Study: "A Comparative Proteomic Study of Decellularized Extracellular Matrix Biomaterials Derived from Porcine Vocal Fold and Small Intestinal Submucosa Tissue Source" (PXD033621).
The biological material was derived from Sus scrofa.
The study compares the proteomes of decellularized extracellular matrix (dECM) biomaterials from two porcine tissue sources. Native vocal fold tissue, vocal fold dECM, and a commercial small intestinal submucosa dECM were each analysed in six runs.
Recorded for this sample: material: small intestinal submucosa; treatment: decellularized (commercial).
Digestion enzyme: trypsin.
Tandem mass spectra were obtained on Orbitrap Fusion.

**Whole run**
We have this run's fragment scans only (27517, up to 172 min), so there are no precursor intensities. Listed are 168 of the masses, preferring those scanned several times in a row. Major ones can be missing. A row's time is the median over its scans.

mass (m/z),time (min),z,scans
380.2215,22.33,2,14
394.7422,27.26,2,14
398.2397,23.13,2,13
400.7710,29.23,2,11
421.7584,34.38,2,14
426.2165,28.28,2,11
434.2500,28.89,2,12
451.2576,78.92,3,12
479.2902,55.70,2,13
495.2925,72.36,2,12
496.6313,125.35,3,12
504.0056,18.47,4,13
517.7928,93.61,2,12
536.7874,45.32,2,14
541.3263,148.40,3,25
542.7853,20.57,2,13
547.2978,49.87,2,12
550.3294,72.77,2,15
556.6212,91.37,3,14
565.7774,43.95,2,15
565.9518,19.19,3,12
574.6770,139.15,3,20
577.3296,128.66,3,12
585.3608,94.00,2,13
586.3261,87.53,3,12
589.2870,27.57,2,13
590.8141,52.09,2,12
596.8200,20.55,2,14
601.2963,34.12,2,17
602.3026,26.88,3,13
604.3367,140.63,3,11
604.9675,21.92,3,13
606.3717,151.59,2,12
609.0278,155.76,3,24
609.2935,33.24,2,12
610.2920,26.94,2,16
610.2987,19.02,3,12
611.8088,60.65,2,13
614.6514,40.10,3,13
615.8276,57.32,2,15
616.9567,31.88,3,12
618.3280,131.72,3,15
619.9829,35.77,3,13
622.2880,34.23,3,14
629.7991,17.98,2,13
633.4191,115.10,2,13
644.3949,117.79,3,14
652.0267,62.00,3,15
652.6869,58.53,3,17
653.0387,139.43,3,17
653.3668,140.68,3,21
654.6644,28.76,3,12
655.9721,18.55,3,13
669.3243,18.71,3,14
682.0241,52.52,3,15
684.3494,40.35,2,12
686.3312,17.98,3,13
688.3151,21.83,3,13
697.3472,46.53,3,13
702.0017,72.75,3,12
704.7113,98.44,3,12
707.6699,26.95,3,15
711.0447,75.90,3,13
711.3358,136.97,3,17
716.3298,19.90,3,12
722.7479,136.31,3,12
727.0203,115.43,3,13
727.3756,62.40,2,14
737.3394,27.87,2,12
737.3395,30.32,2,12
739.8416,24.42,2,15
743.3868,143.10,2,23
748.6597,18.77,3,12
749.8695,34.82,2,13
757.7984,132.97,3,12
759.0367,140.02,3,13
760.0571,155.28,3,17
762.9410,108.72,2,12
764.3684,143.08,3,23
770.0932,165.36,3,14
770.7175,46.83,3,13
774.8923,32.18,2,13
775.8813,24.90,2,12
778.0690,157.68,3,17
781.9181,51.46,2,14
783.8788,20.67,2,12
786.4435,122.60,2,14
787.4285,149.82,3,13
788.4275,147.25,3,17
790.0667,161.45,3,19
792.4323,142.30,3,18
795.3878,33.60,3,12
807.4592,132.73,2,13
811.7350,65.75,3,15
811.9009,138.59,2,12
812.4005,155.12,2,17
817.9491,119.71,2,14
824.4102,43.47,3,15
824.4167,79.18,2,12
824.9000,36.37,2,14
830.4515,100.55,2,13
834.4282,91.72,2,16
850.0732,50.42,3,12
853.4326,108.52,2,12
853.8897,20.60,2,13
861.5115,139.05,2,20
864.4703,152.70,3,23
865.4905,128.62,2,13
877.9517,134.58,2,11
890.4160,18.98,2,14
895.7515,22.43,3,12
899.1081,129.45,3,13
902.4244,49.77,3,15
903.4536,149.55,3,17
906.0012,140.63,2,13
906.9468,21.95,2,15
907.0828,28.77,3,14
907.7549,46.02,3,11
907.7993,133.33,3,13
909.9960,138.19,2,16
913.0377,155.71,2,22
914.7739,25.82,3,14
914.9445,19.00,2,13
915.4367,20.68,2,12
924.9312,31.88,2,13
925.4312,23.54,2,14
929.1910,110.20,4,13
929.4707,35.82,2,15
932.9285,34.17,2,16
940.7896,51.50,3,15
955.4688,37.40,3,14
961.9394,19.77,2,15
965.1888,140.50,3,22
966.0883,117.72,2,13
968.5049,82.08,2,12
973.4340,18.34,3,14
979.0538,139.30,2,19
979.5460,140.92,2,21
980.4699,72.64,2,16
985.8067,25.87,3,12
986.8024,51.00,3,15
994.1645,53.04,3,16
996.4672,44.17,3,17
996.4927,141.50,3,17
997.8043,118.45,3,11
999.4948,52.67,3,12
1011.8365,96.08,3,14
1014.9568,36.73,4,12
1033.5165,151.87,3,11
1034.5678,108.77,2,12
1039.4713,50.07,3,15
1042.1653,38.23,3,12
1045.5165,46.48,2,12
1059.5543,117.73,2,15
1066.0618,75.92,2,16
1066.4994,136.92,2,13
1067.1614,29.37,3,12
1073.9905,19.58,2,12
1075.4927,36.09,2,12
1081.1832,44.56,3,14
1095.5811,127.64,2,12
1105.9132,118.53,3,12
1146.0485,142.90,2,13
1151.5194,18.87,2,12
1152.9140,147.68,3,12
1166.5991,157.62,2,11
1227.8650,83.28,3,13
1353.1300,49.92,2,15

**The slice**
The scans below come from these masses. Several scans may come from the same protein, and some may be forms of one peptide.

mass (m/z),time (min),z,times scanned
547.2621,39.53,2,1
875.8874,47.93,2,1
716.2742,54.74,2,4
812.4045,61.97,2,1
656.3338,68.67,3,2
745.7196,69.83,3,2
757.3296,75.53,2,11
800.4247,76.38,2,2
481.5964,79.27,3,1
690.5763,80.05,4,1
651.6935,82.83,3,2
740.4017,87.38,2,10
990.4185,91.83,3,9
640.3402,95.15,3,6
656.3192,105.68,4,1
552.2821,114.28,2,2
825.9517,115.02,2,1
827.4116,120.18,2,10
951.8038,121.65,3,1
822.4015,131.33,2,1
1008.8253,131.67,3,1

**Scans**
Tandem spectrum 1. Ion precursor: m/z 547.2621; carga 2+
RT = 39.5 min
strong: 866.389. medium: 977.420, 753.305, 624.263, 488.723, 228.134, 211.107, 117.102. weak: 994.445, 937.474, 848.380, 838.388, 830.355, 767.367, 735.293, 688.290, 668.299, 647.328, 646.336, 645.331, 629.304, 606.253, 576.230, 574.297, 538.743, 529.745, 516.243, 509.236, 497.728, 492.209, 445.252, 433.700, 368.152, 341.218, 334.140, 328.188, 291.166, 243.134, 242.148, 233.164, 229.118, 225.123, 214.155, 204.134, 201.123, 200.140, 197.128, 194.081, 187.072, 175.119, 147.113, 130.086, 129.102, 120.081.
Sequence: VQLEDW[Dioxidation]SGK, high, 90%
Annotation: 866.39 -> y7, 228.13 -> b2, 753.31 -> y6, 488.72 -> y8-H2O²⁺, 211.11 -> b2-NH3, 624.26 -> y5, 977.42 -> y8-NH3, 509.24 -> y4, 735.29 -> y6-H2O, 291.17 -> y3, 994.45 -> y8, 492.21 -> y4-NH3, 341.22 -> b3, 848.38 -> y7-H2O, 130.09 -> y1-NH3, 204.13 -> y2, 497.73 -> y8²⁺, 200.14 -> a2, 129.10 -> y1-H2O, 225.12 -> int LE-H2O, 433.70 -> y7²⁺, 243.13 -> int LE, 538.74 -> precursor-NH3²⁺, 214.16 -> int QL-CO, 576.23 -> int LEDW[Dioxidation], 147.11 -> y1, 368.15 -> y6-H2O²⁺, 606.25 -> y5-H2O, 242.15 -> int QL

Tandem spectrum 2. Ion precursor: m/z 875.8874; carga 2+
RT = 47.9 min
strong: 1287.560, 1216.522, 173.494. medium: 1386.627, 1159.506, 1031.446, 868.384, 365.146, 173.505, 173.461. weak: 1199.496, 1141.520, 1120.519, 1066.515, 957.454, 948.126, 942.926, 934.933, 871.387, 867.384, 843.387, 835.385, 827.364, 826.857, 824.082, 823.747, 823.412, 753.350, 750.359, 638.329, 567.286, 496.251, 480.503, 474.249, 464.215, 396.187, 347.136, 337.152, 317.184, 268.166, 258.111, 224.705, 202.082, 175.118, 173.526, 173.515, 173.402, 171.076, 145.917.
Sequence: NSYVAGQYDDAASYAR, very high, 99%
Annotation: 1287.56 -> y12, 1216.52 -> y11, 365.15 -> b3, 1031.45 -> y9, 1386.63 -> y13, 868.38 -> y8, 1159.51 -> y10, 638.33 -> y6, 464.22 -> b4, 347.14 -> b3-H2O, 202.08 -> b2, 496.25 -> y4, 1199.50 -> y11-NH3, 753.35 -> y7, 567.29 -> y5, 175.12 -> y1, 867.38 -> precursor-NH3²⁺, 337.15 -> a3, 258.11 -> int DAA

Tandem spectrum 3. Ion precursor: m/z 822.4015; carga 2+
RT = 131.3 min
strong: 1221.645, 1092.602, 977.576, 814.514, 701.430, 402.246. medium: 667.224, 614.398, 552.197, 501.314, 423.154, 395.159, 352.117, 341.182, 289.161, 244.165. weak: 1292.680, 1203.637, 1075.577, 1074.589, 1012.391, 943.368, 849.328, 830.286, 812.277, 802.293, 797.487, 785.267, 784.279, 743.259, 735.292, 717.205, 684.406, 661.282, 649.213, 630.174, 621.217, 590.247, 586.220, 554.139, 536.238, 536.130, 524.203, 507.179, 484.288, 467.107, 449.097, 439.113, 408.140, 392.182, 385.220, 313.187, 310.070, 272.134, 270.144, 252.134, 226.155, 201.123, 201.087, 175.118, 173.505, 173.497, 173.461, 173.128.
Sequence: LSC[Trioxidation]AEDYLSLVLNR, high, 90%
Annotation: 701.43 -> y6, 1092.60 -> y9, 814.51 -> y7, 977.58 -> y8, 1221.65 -> y10, 402.25 -> y3, 501.31 -> y4, 423.15 -> b4, 614.40 -> y5, 352.12 -> b3, 552.20 -> b5, 289.16 -> y2, 667.22 -> b6, 395.16 -> a4, 830.29 -> b7, 175.12 -> y1, 201.12 -> b2, 649.21 -> b6-H2O, 1203.64 -> y10-H2O, 439.11 -> int SC[Trioxidation]AE, 524.20 -> a5, 812.28 -> b7-H2O, 1292.68 -> y11, 173.13 -> a2, 385.22 -> y3-NH3, 272.13 -> y2-NH3, 1012.39 -> b9-H2O, 943.37 -> b8, 684.41 -> y6-NH3, 1074.59 -> y9-H2O, 467.11 -> int C[Trioxidation]AED, 802.29 -> a7, 1075.58 -> y9-NH3, 392.18 -> int DYL, 201.09 -> int AE, 408.14 -> int EDY, 797.49 -> y7-NH3, 310.07 -> int SC[Trioxidation]A, 484.29 -> y4-NH3

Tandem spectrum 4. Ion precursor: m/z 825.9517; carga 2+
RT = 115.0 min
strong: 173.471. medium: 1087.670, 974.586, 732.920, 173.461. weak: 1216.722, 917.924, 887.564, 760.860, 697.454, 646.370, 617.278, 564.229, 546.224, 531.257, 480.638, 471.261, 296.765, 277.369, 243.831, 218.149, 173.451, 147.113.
Sequence: ADFTEISKIVTDLAK, very high, 99%
Annotation: 974.59 -> y9, 732.92 -> y13²⁺, 1087.67 -> y10, 147.11 -> y1, 1216.72 -> y11, 887.56 -> y8, 564.23 -> b5, 646.37 -> y6, 218.15 -> y2, 546.22 -> b5-H2O

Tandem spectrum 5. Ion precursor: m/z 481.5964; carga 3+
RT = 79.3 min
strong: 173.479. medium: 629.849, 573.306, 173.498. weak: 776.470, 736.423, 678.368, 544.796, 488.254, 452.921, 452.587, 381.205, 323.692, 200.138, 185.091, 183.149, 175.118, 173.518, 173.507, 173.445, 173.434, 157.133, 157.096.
Sequence: SPLGLVDDAFRPR, very high, 99%
Annotation: 573.31 -> y10²⁺, 629.85 -> y11²⁺, 157.10 -> a2, 488.25 -> y8²⁺, 544.80 -> y9²⁺, 323.69 -> y5²⁺, 452.92 -> y12³⁺+i, 381.21 -> y6²⁺, 185.09 -> b2, 452.59 -> y12³⁺, 175.12 -> y1, 678.37 -> y12²⁺

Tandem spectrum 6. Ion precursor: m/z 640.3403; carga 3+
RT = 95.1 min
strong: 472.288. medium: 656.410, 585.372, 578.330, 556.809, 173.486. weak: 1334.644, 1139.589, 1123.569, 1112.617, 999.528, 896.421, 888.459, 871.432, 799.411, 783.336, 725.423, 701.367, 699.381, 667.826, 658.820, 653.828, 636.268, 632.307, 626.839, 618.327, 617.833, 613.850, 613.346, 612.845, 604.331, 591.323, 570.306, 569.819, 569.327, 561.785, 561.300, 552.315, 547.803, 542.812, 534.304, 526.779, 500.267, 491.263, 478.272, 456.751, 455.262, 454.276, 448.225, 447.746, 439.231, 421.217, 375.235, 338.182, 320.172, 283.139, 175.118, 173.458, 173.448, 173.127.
Sequence: SIHTLFGDKLC[Trioxidation]AIPSLR, high, 90%
Annotation: 472.29 -> y4, 585.37 -> y5, 556.81 -> b10²⁺, 656.41 -> y6, 547.80 -> b10-H2O²⁺, 871.43 -> b8, 667.83 -> b12²⁺, 1334.64 -> b12, 699.38 -> b6, 999.53 -> b9, 658.82 -> b12-H2O²⁺, 338.18 -> b3, 534.30 -> b5-H2O, 500.27 -> b9²⁺, 552.32 -> b5, 175.12 -> y1, 632.31 -> b11²⁺, 455.26 -> y4-NH3, 439.23 -> b4, 375.24 -> y3, 454.28 -> y4-H2O, 173.13 -> a2, 320.17 -> b3-H2O, 491.26 -> b9-H2O²⁺, 421.22 -> b4-H2O, 1112.62 -> b10

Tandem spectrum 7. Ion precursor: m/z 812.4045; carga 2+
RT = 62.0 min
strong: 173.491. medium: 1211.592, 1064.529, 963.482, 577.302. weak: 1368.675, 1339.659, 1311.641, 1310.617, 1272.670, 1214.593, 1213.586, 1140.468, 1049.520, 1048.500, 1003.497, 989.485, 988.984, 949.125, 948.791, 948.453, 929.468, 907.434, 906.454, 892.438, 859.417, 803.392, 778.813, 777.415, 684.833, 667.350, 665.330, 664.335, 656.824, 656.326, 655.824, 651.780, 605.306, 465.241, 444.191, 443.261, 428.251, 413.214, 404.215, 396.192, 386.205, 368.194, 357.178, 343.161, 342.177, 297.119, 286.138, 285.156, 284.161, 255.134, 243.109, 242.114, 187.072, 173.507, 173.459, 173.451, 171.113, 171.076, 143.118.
Sequence: VANGAFTGEISPGM[Dioxidation]IK, high, 85%
Annotation: 1211.59 -> y11, 1064.53 -> y10, 963.48 -> y9, 577.30 -> y5, 664.34 -> y6, 777.42 -> y7, 1339.66 -> y13, 243.11 -> int ANG, 171.11 -> b2, 906.45 -> y8, 143.12 -> a2, 242.11 -> int SPG, 803.39 -> precursor-H2O²⁺, 342.18 -> b4, 413.21 -> b5, 285.16 -> b3

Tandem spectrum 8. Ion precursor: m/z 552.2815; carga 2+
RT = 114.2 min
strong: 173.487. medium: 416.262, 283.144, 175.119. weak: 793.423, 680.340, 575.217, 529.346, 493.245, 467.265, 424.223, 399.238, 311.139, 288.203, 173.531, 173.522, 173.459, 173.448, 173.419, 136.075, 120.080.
Sequence: YFLC[Trioxidation]LQLR, high, 90%
Annotation: 416.26 -> y3, 283.14 -> a2, 175.12 -> y1, 288.20 -> y2, 529.35 -> y4, 136.08 -> immonium Y, 311.14 -> b2, 424.22 -> b3, 120.08 -> immonium F, 575.22 -> b4, 680.34 -> y5, 793.42 -> y6, 399.24 -> y3-NH3

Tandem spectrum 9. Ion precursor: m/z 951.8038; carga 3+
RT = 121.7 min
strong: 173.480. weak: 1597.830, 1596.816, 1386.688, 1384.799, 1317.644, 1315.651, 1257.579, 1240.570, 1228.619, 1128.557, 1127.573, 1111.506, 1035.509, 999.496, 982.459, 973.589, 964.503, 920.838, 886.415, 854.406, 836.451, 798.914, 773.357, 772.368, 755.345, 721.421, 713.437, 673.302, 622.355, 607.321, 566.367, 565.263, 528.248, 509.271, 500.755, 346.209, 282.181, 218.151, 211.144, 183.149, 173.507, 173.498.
Sequence: NPNAM[Dioxidation]LVNLEEPLASTYQDVLYQAK, high, 85%
Annotation: 1257.58 -> b11, 1315.65 -> y11, 1128.56 -> b10, 772.37 -> b7, 1127.57 -> y9, 886.42 -> b8, 1228.62 -> y10, 964.50 -> y8, 1386.69 -> y12, 509.27 -> y4, 622.36 -> y5, 673.30 -> b6, 282.18 -> int PLA, 798.91 -> y14²⁺, 346.21 -> y3, 999.50 -> b9, 836.45 -> y7, 1597.83 -> y14+i, 1240.57 -> b11-NH3, 218.15 -> y2, 755.35 -> b7-NH3, 1596.82 -> y14, 721.42 -> y6, 982.46 -> b9-NH3, 1111.51 -> b10-NH3

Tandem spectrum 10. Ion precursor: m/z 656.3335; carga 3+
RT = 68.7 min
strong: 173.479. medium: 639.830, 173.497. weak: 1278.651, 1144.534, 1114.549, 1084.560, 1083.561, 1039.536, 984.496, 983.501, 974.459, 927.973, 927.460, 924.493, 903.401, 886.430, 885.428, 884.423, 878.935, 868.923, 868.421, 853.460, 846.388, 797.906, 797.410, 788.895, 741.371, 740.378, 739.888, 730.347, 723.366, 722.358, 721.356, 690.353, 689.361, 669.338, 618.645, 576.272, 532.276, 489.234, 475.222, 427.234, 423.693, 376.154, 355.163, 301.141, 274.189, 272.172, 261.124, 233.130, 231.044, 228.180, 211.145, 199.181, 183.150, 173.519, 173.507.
Sequence: LPYDVTPEQALAHEEVR, very high, 99%
Annotation: 639.83 -> y11²⁺, 618.65 -> y16³⁺, 740.38 -> y6, 797.91 -> y14²⁺+i, 878.94 -> y15²⁺, 690.35 -> y12²⁺, 797.41 -> y14²⁺, 669.34 -> y5, 376.15 -> int PYD, 1278.65 -> y11, 924.49 -> y8, 274.19 -> y2, 722.36 -> y6-H2O, 739.89 -> y13²⁺, 183.15 -> a2, 211.15 -> b2, 853.46 -> y7, 355.16 -> int PEQ, 489.23 -> b4, 532.28 -> y4, 927.46 -> y16²⁺, 689.36 -> b6, 576.27 -> int PYDVT, 427.23 -> y7²⁺, 788.90 -> y14-NH3²⁺, 1114.55 -> b10, 475.22 -> int PYDV

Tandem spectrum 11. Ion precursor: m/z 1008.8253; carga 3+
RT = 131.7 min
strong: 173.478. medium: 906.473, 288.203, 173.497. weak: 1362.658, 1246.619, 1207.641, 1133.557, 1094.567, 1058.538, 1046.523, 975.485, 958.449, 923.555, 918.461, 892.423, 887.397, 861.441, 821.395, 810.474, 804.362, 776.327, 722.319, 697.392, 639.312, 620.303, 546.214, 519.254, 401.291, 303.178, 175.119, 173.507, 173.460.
Sequence: YM[Dioxidation]NPAIVAPDAFDIIDLSAGGQLTTDQR, very low, 35%
Annotation: 975.49 -> y9, 175.12 -> y1, 1133.56 -> y11, 1046.52 -> y10, 821.40 -> b7, 918.46 -> y8, 303.18 -> y2, 892.42 -> b8, 620.30 -> y5, 722.32 -> b6, 958.45 -> y9-NH3, 519.25 -> y4, 804.36 -> b7-NH3, 861.44 -> y7

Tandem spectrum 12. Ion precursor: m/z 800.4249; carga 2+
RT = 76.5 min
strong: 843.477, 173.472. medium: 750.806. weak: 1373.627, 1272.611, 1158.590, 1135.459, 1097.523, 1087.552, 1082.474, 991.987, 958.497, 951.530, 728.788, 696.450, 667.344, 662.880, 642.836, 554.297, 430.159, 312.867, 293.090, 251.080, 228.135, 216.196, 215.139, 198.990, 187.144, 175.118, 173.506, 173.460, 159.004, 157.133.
Sequence: TLINAEDP[Oxidation]PM[Oxidation]IVVR, very low, 30% or TLINAEDPP[Oxidation]M[Oxidation]IVVR, very low, 30% or TLINAEDP[Oxidation]P[Oxidation]MIVVR, very low, 10%
Positional isomers that this scan does not fully resolve.
Annotation under the best match: 843.48 -> y7, 215.14 -> b2, 1087.55 -> y9, 1158.59 -> y10, 1272.61 -> y11, 958.50 -> y8, 187.14 -> a2, 175.12 -> y1, 430.16 -> int NAED

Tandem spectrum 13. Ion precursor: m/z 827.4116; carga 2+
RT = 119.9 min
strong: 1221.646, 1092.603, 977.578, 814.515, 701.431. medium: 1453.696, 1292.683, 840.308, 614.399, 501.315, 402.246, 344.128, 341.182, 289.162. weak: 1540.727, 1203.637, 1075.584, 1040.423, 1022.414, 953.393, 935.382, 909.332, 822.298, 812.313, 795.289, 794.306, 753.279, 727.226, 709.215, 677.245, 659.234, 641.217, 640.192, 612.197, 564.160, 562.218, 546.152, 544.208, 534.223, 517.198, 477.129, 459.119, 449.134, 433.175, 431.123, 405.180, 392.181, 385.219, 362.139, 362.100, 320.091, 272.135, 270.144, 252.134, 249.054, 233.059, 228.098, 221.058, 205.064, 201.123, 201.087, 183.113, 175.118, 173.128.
Relative to scan 3, this peptide measures about 10.02 Da heavier. Recurring here: scan 3's y4, y5, y6, y7, y8, y9, y10 and y11. Shifted by that mass: that scan's b3 to 362.14, b4 to 433.18, b5 to 562.22, b6 to 677.25, b7 to 840.31.
Sequence: LSC[Carboxymethyl]AEDYLSLVLNR, very high, 99%
Annotation: 701.43 -> y6, 1092.60 -> y9, 814.52 -> y7, 1221.65 -> y10, 977.58 -> y8, 402.25 -> y3, 501.32 -> y4, 1292.68 -> y11, 614.40 -> y5, 344.13 -> b3-H2O, 1453.70 -> y12, 289.16 -> y2, 840.31 -> b7, 477.13 -> int C[Carboxymethyl]AED, 1540.73 -> y13, 449.13 -> int SC[Carboxymethyl]AE, 677.25 -> b6, 822.30 -> b7-H2O, 201.12 -> b2, 362.14 -> b3, 173.13 -> a2, 175.12 -> y1, 233.06 -> int C[Carboxymethyl]A, 659.23 -> b6-H2O, 205.06 -> int C[Carboxymethyl]A-CO, 433.18 -> b4, 562.22 -> b5, 953.39 -> b8, 362.10 -> int C[Carboxymethyl]AE, 320.09 -> int SC[Carboxymethyl]A, 1203.64 -> y10-H2O, 544.21 -> b5-H2O, 1022.41 -> b9-H2O, 249.05 -> int SC[Carboxymethyl], 935.38 -> b8-H2O, 812.31 -> a7, 534.22 -> a5, 201.09 -> int AE, 405.18 -> a4, 272.14 -> y2-NH3, 385.22 -> y3-NH3, 1040.42 -> b9, 183.11 -> b2-H2O, 221.06 -> int SC[Carboxymethyl]-CO, 1075.58 -> y9-NH3, 392.18 -> int DYL

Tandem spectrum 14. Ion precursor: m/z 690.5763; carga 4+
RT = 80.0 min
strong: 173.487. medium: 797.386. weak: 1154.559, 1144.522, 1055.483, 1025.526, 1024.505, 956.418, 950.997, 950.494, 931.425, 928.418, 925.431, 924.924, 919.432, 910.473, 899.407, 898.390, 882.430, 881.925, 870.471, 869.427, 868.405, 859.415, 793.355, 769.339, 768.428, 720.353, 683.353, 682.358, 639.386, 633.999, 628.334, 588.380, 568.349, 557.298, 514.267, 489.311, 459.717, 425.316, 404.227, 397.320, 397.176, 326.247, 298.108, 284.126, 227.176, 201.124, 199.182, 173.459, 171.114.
Sequence: RDELPADLNPLEHDFVEDKEVC[Trioxidation]K, high, 90%
Annotation: 797.39 -> b7, 514.27 -> b4, 868.41 -> y14²⁺, 925.43 -> y15²⁺, 682.36 -> b6, 1024.51 -> b9, 910.47 -> b8, 898.39 -> y7, 298.11 -> y2, 769.34 -> y6, 397.18 -> y3, 859.42 -> y14-H2O²⁺, 1144.52 -> y9, 881.93 -> b15²⁺

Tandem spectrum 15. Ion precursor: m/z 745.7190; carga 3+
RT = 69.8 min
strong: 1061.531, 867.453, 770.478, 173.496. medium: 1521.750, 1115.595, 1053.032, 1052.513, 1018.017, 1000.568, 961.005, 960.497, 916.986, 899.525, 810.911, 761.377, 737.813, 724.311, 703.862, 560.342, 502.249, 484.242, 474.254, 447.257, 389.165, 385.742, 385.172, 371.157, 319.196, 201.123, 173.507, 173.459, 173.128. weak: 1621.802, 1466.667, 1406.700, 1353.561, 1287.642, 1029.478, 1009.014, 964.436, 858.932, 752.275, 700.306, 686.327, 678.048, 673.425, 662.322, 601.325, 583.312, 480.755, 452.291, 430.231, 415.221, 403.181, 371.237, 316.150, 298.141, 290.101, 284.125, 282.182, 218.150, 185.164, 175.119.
Sequence: ISDSVLVDM[Dioxidation]KDTEPLIQTAK, high, 90%
Annotation: 770.48 -> y7, 867.45 -> y15²⁺, 1061.53 -> y19²⁺, 1018.02 -> y18²⁺, 810.91 -> y14²⁺, 761.38 -> y13²⁺, 961.01 -> y17²⁺+i, 385.74 -> y7²⁺, 201.12 -> b2, 173.13 -> a2, 447.26 -> y4, 560.34 -> y5, 1115.60 -> y10, 502.25 -> b5, 1000.57 -> y9, 1521.75 -> y13, 385.17 -> b4-H2O, 960.50 -> y17²⁺, 916.99 -> y16²⁺, 389.17 -> int SDSV, 703.86 -> y12²⁺, 319.20 -> y3, 484.24 -> b5-H2O, 899.53 -> y8, 474.25 -> a5, 316.15 -> b3, 1009.01 -> y18-H2O²⁺, 403.18 -> b4, 673.43 -> y6, 298.14 -> b3-H2O, 290.10 -> int SDS, 430.23 -> y4-NH3, 218.15 -> y2, 415.22 -> int DSVL, 858.93 -> y15-NH3²⁺, 452.29 -> int PLIQ

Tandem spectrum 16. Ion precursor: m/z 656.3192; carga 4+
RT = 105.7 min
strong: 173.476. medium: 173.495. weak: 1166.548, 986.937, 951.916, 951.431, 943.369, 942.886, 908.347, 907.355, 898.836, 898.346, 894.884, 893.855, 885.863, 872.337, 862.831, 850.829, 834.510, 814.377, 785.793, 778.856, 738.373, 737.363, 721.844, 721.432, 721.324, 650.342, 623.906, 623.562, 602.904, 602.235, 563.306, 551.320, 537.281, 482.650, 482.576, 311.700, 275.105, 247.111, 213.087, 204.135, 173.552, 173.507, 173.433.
Sequence: LKPDPVALC[Carboxymethyl]ADFQEDEQKFWGK, high, 90%
Annotation: 894.88 -> y14²⁺, 814.38 -> y13²⁺, 986.94 -> y16²⁺, 778.86 -> y12²⁺, 721.43 -> b7, 1166.55 -> y9, 951.43 -> y15²⁺, 834.51 -> b8, 204.14 -> y2, 551.32 -> b5, 537.28 -> y4

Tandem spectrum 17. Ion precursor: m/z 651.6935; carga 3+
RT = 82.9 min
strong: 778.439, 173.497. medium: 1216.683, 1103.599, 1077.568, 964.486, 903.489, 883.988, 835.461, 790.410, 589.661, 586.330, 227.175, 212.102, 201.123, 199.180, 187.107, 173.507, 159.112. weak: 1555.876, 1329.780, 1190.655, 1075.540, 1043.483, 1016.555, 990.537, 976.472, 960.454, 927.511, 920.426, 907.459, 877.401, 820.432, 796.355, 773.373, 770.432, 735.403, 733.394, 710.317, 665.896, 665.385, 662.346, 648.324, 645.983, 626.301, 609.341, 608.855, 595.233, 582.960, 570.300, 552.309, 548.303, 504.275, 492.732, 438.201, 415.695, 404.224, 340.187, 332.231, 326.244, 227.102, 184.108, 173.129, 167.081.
Sequence: VSPNPELLSLLQNSEGKK, very high, 99%
Annotation: 778.44 -> y14²⁺, 212.10 -> int PN, 589.66 -> y16³⁺, 883.99 -> y16²⁺, 1103.60 -> y10, 199.18 -> int LL-CO, 903.49 -> y8, 790.41 -> y7, 227.18 -> int LL, 159.11 -> a2, 835.46 -> y15²⁺, 1216.68 -> y11, 187.11 -> b2, 201.12 -> int LS, 662.35 -> y6, 340.19 -> int PEL, 548.30 -> y5, 665.39 -> y12²⁺, 173.13 -> int LS-CO, 608.86 -> y11²⁺, 552.31 -> y10²⁺, 927.51 -> y17²⁺, 1016.56 -> y9, 773.37 -> y7-NH3, 1555.88 -> y14, 332.23 -> y3, 227.10 -> int PE, 438.20 -> int PNPE, 184.11 -> int PN-CO, 1329.78 -> y12

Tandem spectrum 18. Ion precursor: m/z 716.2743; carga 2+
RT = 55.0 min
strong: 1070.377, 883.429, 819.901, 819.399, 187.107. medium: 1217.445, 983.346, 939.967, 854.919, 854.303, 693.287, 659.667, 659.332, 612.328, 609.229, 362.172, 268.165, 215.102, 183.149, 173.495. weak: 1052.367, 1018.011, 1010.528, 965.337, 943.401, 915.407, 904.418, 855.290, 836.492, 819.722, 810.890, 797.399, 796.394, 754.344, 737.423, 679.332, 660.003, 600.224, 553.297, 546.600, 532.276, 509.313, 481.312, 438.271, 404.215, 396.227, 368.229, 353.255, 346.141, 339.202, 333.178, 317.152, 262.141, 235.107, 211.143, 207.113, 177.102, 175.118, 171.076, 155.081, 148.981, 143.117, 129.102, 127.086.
Sequence: DVFSEC[Carboxymethyl]C[Carboxymethyl]QAADK, very high, 99%
Annotation: 1070.38 -> y9, 187.11 -> a2, 854.30 -> y7, 983.35 -> y8, 1217.45 -> y10, 215.10 -> b2, 609.23 -> y10²⁺, 693.29 -> y6, 362.17 -> b3, 404.22 -> y4, 333.18 -> y3, 262.14 -> y2, 965.34 -> y8-H2O, 600.22 -> y10-H2O²⁺, 129.10 -> y1-H2O, 1052.37 -> y9-H2O, 532.28 -> y5

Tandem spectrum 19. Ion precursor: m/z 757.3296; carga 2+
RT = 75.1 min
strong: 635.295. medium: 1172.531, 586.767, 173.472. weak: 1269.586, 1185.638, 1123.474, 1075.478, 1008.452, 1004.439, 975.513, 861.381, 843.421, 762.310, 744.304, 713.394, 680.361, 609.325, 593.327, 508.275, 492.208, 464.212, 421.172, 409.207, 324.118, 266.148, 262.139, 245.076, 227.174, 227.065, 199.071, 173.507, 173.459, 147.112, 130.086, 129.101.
Sequence: EDPPAC[Carboxymethyl]YATVFDK, very high, 99%
Annotation: 635.30 -> y11²⁺, 1172.53 -> y10, 586.77 -> y10²⁺, 1004.44 -> y8, 843.42 -> y7, 1075.48 -> y9, 409.21 -> y3, 324.12 -> b3-H2O, 1269.59 -> y11, 245.08 -> b2, 262.14 -> y2, 680.36 -> y6, 147.11 -> y1, 492.21 -> b5-H2O, 421.17 -> b4-H2O, 609.33 -> y5, 227.07 -> b2-H2O, 129.10 -> y1-H2O, 508.28 -> y4, 266.15 -> int PPA, 130.09 -> y1-NH3

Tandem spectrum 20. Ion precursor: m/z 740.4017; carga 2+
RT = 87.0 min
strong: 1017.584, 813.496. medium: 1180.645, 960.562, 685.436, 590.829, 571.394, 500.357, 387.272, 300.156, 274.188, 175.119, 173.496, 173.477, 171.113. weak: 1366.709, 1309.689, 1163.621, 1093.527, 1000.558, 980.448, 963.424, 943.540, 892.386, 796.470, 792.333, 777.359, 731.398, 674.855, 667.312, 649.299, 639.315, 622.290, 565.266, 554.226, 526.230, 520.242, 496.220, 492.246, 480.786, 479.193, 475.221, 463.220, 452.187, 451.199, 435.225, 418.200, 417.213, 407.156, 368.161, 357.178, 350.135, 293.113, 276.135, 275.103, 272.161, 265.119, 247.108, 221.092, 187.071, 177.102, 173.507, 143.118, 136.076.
Sequence: LGEYGFQNALIVR, very high, 99%
Annotation: 1017.58 -> y9, 813.50 -> y7, 685.44 -> y6, 960.56 -> y8, 1180.65 -> y10, 300.16 -> b3, 387.27 -> y3, 274.19 -> y2, 171.11 -> b2, 500.36 -> y4, 571.39 -> y5, 175.12 -> y1, 590.83 -> y10²⁺, 136.08 -> immonium Y, 350.14 -> int GEY, 435.23 -> a4, 1366.71 -> y12, 796.47 -> y7-NH3, 463.22 -> b4, 1000.56 -> y9-NH3, 187.07 -> int GE, 731.40 -> precursor-H2O²⁺, 293.11 -> int EY, 265.12 -> int EY-CO, 272.16 -> a3, 492.25 -> a5, 407.16 -> int GEYG, 639.32 -> a6, 1309.69 -> y11, 143.12 -> a2, 980.45 -> b9, 480.79 -> y8²⁺, 368.16 -> int YGF, 221.09 -> int YG, 963.42 -> b9-NH3, 520.24 -> b5, 275.10 -> int EY-H2O, 496.22 -> int YGFQ, 1163.62 -> y10-NH3, 667.31 -> b6, 1093.53 -> b10, 276.14 -> int FQ, 777.36 -> b7-H2O, 649.30 -> b6-H2O, 674.86 -> y12-H2O²⁺, 943.54 -> y8-NH3, 892.39 -> b8-NH3

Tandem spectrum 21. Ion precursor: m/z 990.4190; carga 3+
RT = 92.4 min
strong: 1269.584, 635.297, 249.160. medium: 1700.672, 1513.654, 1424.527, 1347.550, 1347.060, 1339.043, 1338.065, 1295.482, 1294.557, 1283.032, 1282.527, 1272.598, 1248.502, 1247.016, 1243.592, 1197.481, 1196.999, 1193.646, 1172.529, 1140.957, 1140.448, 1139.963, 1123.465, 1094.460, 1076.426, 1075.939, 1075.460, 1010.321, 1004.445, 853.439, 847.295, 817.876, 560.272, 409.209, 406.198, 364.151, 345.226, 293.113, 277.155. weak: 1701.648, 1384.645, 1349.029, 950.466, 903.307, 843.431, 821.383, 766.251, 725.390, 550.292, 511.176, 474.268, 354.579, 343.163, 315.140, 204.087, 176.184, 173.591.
Sequence: IYEATLEDC[Carboxymethyl]C[Carboxymethyl]AKEDPPAC[Carboxymethyl]YATVFDK, low, 50% or LYEATLEDC[Carboxymethyl]C[Carboxymethyl]AKEDPPAC[Carboxymethyl]YATVFDK, low, 50%
I/L variants: identical fragment masses.
Annotation under the best match: 1269.58 -> y11, 249.16 -> a2, 635.30 -> y11²⁺, 277.16 -> b2, 1283.03 -> y22²⁺+i, 1247.02 -> y21²⁺, 1172.53 -> y10, 406.20 -> b3, 409.21 -> y3, 364.15 -> int YEA, 1282.53 -> y22²⁺, 560.27 -> b5-H2O, 1139.96 -> y19²⁺, 1347.06 -> y23²⁺, 1513.65 -> y13, 293.11 -> int YE, 1004.45 -> y8, 1700.67 -> b14, 1338.07 -> y23-H2O²⁺, 843.43 -> y7, 821.38 -> y14²⁺

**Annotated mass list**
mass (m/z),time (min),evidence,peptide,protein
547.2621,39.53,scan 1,VQLEDW[Dioxidation]SGK,FGG
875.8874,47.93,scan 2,NSYVAGQYDDAASYAR,G6PD
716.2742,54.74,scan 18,DVFSEC[Carboxymethyl]C[Carboxymethyl]QAADK,ALB
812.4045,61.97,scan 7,VANGAFTGEISPGM[Dioxidation]IK,Triosephosphate isomerase (A0A8D1F0W1)
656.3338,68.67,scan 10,LPYDVTPEQALAHEEVR,ZNF774
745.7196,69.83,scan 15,ISDSVLVDM[Dioxidation]KDTEPLIQTAK,T-complex protein 1 subunit epsilon (A0A8D1CTH2)
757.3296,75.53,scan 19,EDPPAC[Carboxymethyl]YATVFDK,ALB
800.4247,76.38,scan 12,TLINAEDP[Oxidation]PM[Oxidation]IVVR (only a guess),"ZNF774, if the peptide is right"
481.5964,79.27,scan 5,SPLGLVDDAFRPR,SYNPO2
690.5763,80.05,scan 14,RDELPADLNPLEHDFVEDKEVC[Trioxidation]K,ALB
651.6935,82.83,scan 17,VSPNPELLSLLQNSEGKK,SYNPO2
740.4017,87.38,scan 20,LGEYGFQNALIVR,ALB
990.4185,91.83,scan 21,IYEATLEDC[Carboxymethyl]C[Carboxymethyl]AKEDPPAC[Carboxymethyl]YATVFDK (I or L uncertain),ALB
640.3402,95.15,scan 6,SIHTLFGDKLC[Trioxidation]AIPSLR,ALB
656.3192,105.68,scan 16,LKPDPVALC[Carboxymethyl]ADFQEDEQKFWGK,ALB
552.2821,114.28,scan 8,YFLC[Trioxidation]LQLR,EPB41L2
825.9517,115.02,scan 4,ADFTEISKIVTDLAK,ALB
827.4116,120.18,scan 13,LSC[Carboxymethyl]AEDYLSLVLNR,ALB
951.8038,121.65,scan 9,NPNAM[Dioxidation]LVNLEEPLASTYQDVLYQAK,ZNF774
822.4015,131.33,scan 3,LSC[Trioxidation]AEDYLSLVLNR,ALB
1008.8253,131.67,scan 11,YM[Dioxidation]NPAIVAPDAFDIIDLSAGGQLTTDQR (only a guess),"ZNF774, if the peptide is right"

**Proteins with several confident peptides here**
- Scans 3, 4, 6, 13, 14, 16, 18, 19, 20 and 21: 9 peptides of Albumin (ALB, P08835). These scans cover residues 89-105, 139-160, 186-197, 249-263, 318-340, 375-399, 421-433 and 469-482 of its 607 residues.
- Scans 5 and 17: 2 peptides of Synaptopodin-2 (SYNPO2, A0A4X1V8J5). These scans cover residues 701-718 and 1136-1148 of its 1261 residues.
- Scans 9 and 10: 2 peptides of Ras GTPase-activating-like protein IQGAP1 (ZNF774, A0A8D1QUC7). These scans cover residues 294-318 and 1164-1180 of its 1709 residues. Scans 11 and 12 may belong here too.